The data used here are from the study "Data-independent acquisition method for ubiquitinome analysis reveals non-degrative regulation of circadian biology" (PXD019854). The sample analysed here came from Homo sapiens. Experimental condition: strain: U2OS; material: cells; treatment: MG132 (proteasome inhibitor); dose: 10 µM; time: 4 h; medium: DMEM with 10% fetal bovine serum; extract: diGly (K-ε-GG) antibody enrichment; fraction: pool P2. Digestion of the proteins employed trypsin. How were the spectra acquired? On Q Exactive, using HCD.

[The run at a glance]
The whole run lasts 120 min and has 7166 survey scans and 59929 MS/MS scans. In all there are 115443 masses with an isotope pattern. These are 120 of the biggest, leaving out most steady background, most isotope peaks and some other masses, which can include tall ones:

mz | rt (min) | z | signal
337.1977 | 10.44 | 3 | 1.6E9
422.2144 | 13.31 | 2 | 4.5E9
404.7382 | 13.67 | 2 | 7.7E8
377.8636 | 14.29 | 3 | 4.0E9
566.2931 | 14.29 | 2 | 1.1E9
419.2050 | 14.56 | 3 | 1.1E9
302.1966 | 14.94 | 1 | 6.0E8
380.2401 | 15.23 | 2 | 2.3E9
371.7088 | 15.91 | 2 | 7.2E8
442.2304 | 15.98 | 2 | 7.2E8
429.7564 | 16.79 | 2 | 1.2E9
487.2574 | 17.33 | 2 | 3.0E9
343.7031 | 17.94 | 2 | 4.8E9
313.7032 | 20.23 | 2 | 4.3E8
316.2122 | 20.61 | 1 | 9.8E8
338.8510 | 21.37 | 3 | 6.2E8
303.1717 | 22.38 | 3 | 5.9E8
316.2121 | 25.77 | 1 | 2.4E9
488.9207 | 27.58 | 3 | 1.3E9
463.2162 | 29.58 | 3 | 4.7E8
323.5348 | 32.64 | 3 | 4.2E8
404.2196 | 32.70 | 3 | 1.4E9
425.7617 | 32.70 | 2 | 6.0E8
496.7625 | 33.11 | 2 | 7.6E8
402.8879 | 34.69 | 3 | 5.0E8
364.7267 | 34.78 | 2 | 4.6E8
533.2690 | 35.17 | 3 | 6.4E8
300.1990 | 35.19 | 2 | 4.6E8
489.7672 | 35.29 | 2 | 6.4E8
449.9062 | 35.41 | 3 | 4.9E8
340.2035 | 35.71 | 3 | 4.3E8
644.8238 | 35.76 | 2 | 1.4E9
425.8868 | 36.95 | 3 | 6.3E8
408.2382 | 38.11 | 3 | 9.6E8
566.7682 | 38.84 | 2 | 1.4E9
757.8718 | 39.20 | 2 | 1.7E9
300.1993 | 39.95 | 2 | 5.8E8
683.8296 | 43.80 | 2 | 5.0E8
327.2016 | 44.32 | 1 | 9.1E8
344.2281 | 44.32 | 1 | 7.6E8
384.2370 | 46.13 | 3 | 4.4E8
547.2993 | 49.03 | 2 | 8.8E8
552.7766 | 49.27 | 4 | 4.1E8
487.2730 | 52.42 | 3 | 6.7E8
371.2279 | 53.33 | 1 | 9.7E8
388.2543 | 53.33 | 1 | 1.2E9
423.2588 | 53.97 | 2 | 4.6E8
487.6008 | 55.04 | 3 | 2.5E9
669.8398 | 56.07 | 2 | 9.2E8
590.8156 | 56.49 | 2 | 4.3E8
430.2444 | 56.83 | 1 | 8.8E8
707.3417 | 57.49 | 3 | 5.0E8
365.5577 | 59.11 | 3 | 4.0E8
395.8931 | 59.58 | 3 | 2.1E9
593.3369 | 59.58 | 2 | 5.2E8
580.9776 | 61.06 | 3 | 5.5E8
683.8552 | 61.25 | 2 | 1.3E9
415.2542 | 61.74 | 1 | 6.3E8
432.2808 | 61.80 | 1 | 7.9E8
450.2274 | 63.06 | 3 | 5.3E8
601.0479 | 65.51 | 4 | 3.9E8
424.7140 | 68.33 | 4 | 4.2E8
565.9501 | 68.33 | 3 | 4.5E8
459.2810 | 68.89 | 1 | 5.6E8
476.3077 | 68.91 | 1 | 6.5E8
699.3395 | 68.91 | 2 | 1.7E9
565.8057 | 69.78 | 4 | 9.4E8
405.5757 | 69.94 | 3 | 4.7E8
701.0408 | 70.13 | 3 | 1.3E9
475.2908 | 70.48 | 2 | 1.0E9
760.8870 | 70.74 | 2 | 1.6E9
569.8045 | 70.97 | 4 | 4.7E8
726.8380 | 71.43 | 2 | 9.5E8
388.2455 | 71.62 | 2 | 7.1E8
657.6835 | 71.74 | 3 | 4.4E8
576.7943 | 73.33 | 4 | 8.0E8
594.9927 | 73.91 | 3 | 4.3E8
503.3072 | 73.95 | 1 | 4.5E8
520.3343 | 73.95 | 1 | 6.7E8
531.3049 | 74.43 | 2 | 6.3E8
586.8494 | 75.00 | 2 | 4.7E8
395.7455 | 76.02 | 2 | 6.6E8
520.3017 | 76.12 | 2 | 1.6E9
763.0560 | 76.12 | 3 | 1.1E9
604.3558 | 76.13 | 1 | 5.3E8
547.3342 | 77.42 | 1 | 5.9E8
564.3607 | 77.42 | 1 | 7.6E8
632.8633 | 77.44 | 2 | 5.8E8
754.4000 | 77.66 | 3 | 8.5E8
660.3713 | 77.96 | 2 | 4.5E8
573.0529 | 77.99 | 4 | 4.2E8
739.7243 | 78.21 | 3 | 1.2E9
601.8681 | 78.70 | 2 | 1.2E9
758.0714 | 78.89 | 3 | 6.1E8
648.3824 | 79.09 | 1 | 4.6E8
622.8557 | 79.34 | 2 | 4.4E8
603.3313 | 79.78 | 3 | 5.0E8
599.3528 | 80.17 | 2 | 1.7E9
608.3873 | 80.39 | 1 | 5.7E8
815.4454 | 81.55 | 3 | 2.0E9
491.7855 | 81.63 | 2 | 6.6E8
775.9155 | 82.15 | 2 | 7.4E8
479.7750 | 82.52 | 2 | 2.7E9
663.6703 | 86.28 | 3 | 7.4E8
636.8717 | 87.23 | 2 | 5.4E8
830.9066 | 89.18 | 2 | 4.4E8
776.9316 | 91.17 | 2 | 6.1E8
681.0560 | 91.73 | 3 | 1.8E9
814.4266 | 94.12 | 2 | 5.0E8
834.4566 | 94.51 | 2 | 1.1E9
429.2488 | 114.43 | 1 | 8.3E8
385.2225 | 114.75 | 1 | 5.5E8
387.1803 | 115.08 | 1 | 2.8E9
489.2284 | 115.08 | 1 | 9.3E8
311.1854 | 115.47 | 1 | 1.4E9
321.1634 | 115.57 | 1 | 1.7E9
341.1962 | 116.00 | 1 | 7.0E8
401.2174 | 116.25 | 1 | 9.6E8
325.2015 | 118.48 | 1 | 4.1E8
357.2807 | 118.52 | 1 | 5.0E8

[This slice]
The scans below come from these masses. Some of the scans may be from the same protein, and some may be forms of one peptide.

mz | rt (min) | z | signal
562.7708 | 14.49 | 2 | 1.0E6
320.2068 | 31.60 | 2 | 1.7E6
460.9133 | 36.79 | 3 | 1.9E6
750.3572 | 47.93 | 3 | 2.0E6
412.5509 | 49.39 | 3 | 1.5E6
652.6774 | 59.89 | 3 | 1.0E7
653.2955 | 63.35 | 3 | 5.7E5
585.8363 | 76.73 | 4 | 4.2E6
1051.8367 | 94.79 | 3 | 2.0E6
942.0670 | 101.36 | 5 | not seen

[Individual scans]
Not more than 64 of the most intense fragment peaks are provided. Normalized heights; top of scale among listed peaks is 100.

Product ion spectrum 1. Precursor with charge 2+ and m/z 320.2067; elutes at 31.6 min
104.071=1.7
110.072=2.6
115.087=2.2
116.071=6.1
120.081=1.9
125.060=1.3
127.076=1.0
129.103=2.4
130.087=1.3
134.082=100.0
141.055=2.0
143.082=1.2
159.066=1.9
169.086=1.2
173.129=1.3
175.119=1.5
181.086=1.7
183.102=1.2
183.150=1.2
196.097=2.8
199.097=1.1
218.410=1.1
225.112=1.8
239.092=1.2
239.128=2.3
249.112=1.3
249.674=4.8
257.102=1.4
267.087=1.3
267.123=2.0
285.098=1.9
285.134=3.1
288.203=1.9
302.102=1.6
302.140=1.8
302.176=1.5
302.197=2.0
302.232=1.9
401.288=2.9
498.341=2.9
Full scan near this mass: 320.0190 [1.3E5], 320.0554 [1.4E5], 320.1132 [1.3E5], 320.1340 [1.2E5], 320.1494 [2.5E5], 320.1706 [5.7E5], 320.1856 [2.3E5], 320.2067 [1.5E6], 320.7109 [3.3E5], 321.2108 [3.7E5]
Matched peaks: none
Best hit: no reliable match

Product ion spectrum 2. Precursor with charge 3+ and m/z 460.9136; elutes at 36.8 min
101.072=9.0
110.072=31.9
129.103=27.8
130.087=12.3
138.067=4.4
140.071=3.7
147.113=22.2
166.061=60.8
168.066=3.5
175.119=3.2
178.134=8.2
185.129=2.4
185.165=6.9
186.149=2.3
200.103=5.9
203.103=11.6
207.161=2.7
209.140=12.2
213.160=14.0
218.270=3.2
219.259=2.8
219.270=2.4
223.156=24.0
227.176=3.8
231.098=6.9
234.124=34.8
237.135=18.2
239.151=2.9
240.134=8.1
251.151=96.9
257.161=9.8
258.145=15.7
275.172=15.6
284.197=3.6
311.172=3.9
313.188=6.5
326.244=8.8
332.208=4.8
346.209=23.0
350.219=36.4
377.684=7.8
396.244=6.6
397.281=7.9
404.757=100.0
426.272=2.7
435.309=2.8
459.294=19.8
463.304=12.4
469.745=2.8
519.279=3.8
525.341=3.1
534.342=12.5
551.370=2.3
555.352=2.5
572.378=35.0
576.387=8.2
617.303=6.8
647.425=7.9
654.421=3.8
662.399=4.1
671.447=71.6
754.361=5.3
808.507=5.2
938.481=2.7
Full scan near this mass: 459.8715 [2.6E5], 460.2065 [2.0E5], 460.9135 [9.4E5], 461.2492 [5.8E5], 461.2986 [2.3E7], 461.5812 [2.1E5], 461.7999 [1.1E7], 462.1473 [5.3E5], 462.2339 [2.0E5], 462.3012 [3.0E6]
Matched peaks:
175.119: y1 +R
617.303: y5
754.361: y6 +H
377.684: y6²⁺
938.481: y8 +AL
469.745: y8²⁺
519.279: y9²⁺ +V
231.098: b2 +TE
203.103: a2
101.072: imm(Q)
110.072: imm(H)
Best hit: TEIVALHAQQDR
Certainty: 0.90
Apparently also in the isolation window: IHVILAQK, 2+, precursor 461.30. Ions: y1 147.113, b2 251.151, y2 275.172, y3 346.209, b3 350.219, y4 459.294, b4 463.304, y5 572.378, b5 576.387, b6 647.425, y6 671.447, y7 808.507

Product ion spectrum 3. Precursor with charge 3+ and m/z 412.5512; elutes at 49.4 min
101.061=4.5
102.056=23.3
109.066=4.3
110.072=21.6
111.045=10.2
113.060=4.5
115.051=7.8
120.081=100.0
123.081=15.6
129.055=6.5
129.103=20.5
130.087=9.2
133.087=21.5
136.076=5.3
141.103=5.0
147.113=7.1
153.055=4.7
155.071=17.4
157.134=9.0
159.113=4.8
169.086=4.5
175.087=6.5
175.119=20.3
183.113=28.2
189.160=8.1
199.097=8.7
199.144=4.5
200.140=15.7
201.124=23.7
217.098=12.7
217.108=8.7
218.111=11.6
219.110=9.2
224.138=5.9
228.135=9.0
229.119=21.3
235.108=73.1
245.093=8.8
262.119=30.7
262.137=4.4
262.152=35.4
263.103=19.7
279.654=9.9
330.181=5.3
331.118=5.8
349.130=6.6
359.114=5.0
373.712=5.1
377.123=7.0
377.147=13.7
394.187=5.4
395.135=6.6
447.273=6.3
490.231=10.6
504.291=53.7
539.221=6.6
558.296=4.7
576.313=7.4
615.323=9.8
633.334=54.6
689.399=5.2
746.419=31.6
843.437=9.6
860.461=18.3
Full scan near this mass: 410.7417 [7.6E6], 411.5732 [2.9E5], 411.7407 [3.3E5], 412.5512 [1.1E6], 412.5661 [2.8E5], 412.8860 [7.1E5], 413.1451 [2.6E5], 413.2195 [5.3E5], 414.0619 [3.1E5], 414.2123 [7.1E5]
Matched peaks:
175.119: y1 +R
262.152: y2 +S
504.291: y3 +K(gg)
633.334: y4 +E
746.419: y5 +L
373.712: y5²⁺
860.461: y6 +N
229.119: b2 +LD
490.231: b4 +FN
615.323: y4-H2O
843.437: y6-NH3
201.124: a2
200.140: int. NL-CO
228.135: int. NL
235.108: int. DF-CO
262.119: int. FN
263.103: int. DF
377.147: int. DFN
102.056: imm(E)
120.081: imm(F)
Best hit: LDFNLEK(gg)SR
Certainty: 0.99

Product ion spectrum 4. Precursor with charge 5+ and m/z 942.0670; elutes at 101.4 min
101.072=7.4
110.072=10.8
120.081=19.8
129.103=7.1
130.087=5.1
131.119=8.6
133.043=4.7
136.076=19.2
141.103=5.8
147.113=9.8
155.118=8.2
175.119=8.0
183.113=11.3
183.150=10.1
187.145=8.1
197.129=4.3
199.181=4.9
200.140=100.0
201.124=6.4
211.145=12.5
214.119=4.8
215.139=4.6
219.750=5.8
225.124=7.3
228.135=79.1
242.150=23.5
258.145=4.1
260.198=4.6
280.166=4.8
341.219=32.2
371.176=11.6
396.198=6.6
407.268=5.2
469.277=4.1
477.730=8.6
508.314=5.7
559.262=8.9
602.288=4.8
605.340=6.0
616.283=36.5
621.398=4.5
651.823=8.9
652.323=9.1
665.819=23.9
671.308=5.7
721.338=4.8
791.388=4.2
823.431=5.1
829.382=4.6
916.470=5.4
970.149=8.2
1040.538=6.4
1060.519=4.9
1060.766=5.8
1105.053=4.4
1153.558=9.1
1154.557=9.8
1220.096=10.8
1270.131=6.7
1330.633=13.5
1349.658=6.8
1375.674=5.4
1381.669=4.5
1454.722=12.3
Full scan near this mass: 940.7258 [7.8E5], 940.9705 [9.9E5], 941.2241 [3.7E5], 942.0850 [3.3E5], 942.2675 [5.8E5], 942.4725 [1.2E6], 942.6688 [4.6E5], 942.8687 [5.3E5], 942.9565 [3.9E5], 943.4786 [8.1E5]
Matched peaks:
147.113: y1 +K
260.198: y2 +I
407.268: y3 +F
508.314: y4 +T
621.398: y5 +L
1375.674: y11
916.470: y14²⁺ +TK(gg)L
1040.538: y16²⁺ +TF
1105.053: y17²⁺ +E
1220.096: y19²⁺ +TE
1349.658: y21²⁺ +C(cam)V
1454.722: y23²⁺ +PL
970.149: y23³⁺
228.135: b2 +NI
341.219: b3 +I
469.277: b4 +Q
129.103: y1-H2O
130.087: y1-NH3
200.140: a2
183.113: int. VT-H2O
183.150: int. PL-CO
187.145: int. LT-CO
197.129: int. VP
201.124: int. VT
211.145: int. PL
214.119: int. NV
215.139: int. LT
242.150: int. IQ
371.176: int. PLC(cam)
101.072: imm(Q)
110.072: imm(H)
120.081: imm(F)
133.043: imm(C(cam))
136.076: imm(Y)
Best hit: NIIQPPSC(cam)VLHYYNVPLC(cam)VTEETFTK(gg)LC(cam)NDHEVLTFIK
Certainty: 0.90

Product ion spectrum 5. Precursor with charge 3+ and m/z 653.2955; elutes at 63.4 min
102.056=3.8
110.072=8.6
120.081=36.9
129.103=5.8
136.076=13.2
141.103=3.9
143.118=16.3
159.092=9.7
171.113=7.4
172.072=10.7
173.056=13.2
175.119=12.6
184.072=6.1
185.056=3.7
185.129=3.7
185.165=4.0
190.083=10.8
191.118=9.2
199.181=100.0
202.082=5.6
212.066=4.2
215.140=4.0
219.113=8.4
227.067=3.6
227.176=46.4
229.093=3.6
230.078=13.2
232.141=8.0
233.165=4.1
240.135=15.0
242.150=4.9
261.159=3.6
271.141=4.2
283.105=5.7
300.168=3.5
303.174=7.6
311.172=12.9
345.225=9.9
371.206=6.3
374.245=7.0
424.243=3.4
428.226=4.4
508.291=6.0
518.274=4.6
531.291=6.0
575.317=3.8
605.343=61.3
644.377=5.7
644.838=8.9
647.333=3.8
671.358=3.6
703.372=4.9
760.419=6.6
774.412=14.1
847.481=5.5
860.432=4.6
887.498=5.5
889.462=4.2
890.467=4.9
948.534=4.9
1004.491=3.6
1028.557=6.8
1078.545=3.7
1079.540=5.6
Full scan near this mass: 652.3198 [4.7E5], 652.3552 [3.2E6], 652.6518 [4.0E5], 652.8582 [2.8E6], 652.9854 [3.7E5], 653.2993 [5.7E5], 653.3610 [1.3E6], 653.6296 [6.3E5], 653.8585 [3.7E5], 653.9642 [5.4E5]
Matched peaks:
175.119: y1 +R
232.141: y2 +G
345.225: y3 +L
508.291: y4 +Y
605.343: y5 +P
303.174: y5²⁺
847.481: y6 +K(gg)
424.243: y6²⁺
948.534: y7 +T
230.078: b2 +ND
212.066: b2-H2O
202.082: a2
136.076: imm(Y)
159.092: imm(W)
Best hit: NDNDSWDYTK(gg)PYLGR
Certainty: 0.99

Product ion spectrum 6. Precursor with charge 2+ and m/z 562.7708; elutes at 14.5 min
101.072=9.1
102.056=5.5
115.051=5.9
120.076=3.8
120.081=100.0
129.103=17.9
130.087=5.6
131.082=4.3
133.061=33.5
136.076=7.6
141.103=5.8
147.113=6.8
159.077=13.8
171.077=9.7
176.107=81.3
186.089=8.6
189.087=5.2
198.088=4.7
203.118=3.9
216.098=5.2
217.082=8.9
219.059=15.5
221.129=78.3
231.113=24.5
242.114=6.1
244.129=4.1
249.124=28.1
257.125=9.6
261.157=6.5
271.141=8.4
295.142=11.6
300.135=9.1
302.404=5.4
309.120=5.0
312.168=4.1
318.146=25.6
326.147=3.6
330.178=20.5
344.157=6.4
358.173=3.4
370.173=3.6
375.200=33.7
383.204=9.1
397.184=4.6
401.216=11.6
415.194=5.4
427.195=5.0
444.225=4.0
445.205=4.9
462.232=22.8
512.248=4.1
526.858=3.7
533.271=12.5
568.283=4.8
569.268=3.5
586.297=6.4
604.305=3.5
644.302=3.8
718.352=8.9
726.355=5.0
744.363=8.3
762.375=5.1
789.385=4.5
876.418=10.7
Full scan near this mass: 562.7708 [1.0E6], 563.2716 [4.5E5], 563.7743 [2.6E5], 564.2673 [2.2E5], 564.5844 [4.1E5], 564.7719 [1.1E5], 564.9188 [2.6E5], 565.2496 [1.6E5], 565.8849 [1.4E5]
Matched peaks:
133.061: y1 +N
375.200: y2 +K(gg)
462.232: y3 +S
533.271: y4 +A
718.352: y6 +GQ
789.385: y7 +A
876.418: y8 +S
249.124: b2 +FT
115.051: y1-H2O
358.173: y2-NH3
444.225: y3-H2O
445.205: y3-NH3
644.302: y5-NH3
231.113: b2-H2O
318.146: b3-H2O
221.129: a2
131.082: int. SA-CO
159.077: int. SA
171.077: int. TS-H2O
186.089: int. GQ
189.087: int. TS
198.088: int. SAG-H2O
216.098: int. SAG
257.125: int. AGQ
312.168: int. SK(gg)-H2O
330.178: int. SK(gg)
344.157: int. SAGQ
383.204: int. ASK(gg)-H2O
401.216: int. ASK(gg)
101.072: imm(Q)
120.081: imm(F)
Best hit: FTSAGQASK(gg)N
Certainty: 0.99

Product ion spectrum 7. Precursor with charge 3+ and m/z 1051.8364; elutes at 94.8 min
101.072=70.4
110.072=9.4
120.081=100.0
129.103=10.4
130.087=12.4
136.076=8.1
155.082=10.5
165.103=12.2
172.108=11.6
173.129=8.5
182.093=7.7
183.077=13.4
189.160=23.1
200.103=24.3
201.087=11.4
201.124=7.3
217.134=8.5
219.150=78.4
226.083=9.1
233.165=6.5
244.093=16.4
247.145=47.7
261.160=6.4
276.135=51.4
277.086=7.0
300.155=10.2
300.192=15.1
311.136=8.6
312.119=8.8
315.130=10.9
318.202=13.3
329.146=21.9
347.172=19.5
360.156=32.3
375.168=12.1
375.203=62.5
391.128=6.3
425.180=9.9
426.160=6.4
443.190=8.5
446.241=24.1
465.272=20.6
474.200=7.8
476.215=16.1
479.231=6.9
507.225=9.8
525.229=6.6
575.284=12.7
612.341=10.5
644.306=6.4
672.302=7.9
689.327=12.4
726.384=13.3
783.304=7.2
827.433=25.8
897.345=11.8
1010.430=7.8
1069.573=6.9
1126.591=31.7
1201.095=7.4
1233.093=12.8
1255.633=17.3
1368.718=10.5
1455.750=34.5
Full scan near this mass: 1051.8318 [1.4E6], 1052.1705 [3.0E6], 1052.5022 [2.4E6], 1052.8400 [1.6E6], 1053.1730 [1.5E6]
Matched peaks:
726.384: y5
1069.573: y8 +KTN
1126.591: y9 +G
1255.633: y10 +E
1368.718: y11 +L
1455.750: y12 +S
1233.093: y20²⁺
247.145: b2 +VF
375.203: b3 +Q
446.241: b4 +A
575.284: b5 +E
689.327: b6 +N
1201.095: y20-CH4SO²⁺
672.302: b6-NH3
219.150: a2
172.108: int. QA-CO
173.129: int. IS-CO
183.077: int. AE-H2O
200.103: int. QA
201.087: int. AE
201.124: int. IS
226.083: int. EN-H2O
244.093: int. EN
276.135: int. FQ
277.086: int. M(ox)E
300.155: int. LEG
311.136: int. QAE-H2O
315.130: int. AEN
329.146: int. QAE
347.172: int. FQA
360.156: int. PFD
391.128: int. M(ox)EN
443.190: int. QAEN
474.200: int. NPFD
476.215: int. FQAE
507.225: int. PFDF
783.304: int. PFDFM(ox)E
101.072: imm(Q)
120.081: imm(F)
Best hit: VFQAENPFDFM(ox)ENISLEGKTNFFEKR
Certainty: 0.90

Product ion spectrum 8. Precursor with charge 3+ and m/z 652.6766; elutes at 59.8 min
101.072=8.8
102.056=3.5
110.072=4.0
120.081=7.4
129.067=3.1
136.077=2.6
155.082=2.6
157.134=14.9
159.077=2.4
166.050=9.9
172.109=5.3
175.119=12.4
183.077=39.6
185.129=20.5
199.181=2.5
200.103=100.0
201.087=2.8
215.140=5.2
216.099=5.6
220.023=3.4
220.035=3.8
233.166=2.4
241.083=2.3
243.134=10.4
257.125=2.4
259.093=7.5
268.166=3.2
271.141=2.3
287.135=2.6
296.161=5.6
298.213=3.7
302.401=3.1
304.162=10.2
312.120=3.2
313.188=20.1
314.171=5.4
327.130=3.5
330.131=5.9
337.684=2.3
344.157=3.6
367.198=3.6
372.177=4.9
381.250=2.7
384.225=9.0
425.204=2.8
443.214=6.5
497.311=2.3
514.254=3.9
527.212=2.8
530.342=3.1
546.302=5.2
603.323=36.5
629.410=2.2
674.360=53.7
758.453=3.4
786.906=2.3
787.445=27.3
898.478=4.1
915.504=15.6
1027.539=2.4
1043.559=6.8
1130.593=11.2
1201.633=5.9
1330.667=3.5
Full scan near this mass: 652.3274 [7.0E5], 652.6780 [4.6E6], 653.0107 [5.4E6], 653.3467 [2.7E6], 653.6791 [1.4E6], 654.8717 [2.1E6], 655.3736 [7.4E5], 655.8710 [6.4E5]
Matched peaks:
175.119: y1 +R
304.162: y2 +E
546.302: y3 +K(gg)
603.323: y4 +G
674.360: y5 +A
337.684: y5²⁺
787.445: y6 +L
915.504: y7 +Q
1043.559: y8 +Q
1130.593: y9 +S
1201.633: y10 +A
1330.667: y11 +E
786.906: y13²⁺ +LE
200.103: b2 +AQ
313.188: b3 +I
384.225: b4 +A
497.311: b5 +L
287.135: y2-NH3
898.478: y7-NH3
183.077: b2-NH3
296.161: b3-NH3
367.198: b4-NH3
172.109: a2
129.067: int. AG
157.134: int. IA-CO
159.077: int. AS
185.129: int. IA
201.087: int. EA
215.140: int. LE-CO
216.099: int. SQ
241.083: int. EE-H2O
243.134: int. LE
257.125: int. QQ
259.093: int. EE
298.213: int. IAL
312.120: int. EEA-H2O
314.171: int. ALE
330.131: int. EEA
344.157: int. SQQ
372.177: int. LEE
443.214: int. ALEE
101.072: imm(Q)
102.056: imm(E)
Best hit: AQIALEEASQQLAGK(gg)ER
Certainty: 0.99

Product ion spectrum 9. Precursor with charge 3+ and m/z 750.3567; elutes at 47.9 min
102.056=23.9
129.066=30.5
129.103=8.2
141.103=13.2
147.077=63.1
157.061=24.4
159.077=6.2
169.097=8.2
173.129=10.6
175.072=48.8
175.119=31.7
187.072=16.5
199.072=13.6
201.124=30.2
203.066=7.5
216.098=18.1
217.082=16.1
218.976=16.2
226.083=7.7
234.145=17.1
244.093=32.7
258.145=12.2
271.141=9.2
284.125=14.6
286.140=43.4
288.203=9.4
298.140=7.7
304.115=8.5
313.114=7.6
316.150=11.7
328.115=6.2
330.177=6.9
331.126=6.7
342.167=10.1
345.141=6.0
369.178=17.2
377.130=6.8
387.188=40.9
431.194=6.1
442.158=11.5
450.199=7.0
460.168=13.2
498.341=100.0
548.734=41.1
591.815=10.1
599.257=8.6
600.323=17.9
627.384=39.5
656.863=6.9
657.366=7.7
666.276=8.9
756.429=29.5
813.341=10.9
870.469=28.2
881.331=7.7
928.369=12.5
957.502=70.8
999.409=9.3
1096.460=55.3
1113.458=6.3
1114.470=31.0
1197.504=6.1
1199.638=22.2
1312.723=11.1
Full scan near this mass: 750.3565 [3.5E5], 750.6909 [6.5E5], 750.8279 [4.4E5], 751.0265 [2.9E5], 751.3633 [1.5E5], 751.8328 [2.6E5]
Matched peaks:
175.119: y1 +R
288.203: y2 +L
498.341: y4 +PL
627.384: y5 +E
756.429: y6 +E
870.469: y7 +N
957.502: y8 +S
1199.638: y9 +K(gg)
600.323: y9²⁺
1312.723: y10 +I
656.863: y10²⁺
175.072: b2 +SS
377.130: b4 +SD
591.815: y9-NH3²⁺
157.061: b2-H2O
244.093: b3-H2O
460.168: b5-H2O
147.077: a2
199.072: int. DT-H2O
203.066: int. SD
216.098: int. TN
217.082: int. DT
304.115: int. SDT
313.114: int. DTN-H2O
330.177: int. K(gg)S
331.126: int. DTN
345.141: int. TNE
102.056: imm(E)
657.366: y10²⁺ iso1
Best hit: SSSDTNESEIK(gg)SNEEPLLR
Certainty: 0.99

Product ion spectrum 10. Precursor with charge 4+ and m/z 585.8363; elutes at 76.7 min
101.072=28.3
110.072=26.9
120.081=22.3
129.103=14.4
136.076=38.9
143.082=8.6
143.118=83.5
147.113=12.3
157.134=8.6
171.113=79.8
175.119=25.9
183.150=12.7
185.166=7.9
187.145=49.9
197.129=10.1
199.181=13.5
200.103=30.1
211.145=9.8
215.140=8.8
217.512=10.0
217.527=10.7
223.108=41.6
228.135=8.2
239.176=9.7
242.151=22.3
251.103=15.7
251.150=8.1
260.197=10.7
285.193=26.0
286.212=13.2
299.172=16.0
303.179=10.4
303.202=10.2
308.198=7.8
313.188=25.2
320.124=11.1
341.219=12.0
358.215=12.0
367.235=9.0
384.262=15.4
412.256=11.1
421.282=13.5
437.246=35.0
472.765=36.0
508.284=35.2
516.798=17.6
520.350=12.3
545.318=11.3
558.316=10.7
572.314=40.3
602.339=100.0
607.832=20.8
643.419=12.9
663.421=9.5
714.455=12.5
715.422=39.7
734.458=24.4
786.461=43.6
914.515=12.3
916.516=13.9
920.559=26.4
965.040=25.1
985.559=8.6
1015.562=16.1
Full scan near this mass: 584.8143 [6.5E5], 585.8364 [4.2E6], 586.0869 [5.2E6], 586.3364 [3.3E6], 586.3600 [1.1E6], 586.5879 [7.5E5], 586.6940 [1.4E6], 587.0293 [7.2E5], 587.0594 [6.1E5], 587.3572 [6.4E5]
Matched peaks:
175.119: y1 +R
303.179: y2 +Q
545.318: y3 +K(gg)
602.339: y4 +G
715.422: y5 +L
358.215: y5²⁺
786.461: y6 +A
914.515: y7 +Q
985.559: y8 +A
916.516: y16²⁺
965.040: y17²⁺ +P
171.113: b2 +VA
242.151: b3 +A
299.172: b4 +G
412.256: b5 +L
143.118: a2
384.262: a5
200.103: int. AAG
308.198: int. LPP
313.188: int. QAL
421.282: int. LPPI
520.350: int. PPILV
101.072: imm(Q)
110.072: imm(H)
Best hit: VAAGLPPILVHTDAAQALGK(gg)QR
Certainty: 0.99

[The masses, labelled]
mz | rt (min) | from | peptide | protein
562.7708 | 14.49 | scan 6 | FTSAGQASK(gg)N | HNRNPLL
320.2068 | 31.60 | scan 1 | unlabelled | -
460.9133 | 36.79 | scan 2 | TEIVALHAQQDR | MCUR1
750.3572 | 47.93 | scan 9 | SSSDTNESEIK(gg)SNEEPLLR | RRM2B
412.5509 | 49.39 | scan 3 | LDFNLEK(gg)SR | MCUR1
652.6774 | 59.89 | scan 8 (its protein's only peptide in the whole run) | AQIALEEASQQLAGK(gg)ER | MAPK6 (rests on one peptide)
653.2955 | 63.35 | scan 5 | NDNDSWDYTK(gg)PYLGR | HNRNPLL
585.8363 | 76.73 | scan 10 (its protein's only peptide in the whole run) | VAAGLPPILVHTDAAQALGK(gg)QR | SCLY (rests on one peptide)
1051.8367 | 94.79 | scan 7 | VFQAENPFDFM(ox)ENISLEGKTNFFEKR | RRM2B
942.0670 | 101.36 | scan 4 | NIIQPPSC(cam)VLHYYNVPLC(cam)VTEETFTK(gg)LC(cam)NDHEVLTFIK | HNRNPLL

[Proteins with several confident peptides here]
- Scans 2 and 3: 2 peptides of Mitochondrial calcium uniporter regulator 1 (MCUR1, Q96AQ8). These scans cover residues 273-281 and 298-309 of its 359 residues.
- Scans 4, 5 and 6: 3 peptides of Heterogeneous nuclear ribonucleoprotein L-like (HNRNPLL, Q8WVV9). These scans cover residues 252-266 and 438-484 of its 542 residues.
- Scans 7 and 9: 2 peptides of Ribonucleoside-diphosphate reductase subunit M2 B (RRM2B, Q7LG56). These scans cover residues 18-36 and 302-327 of its 351 residues.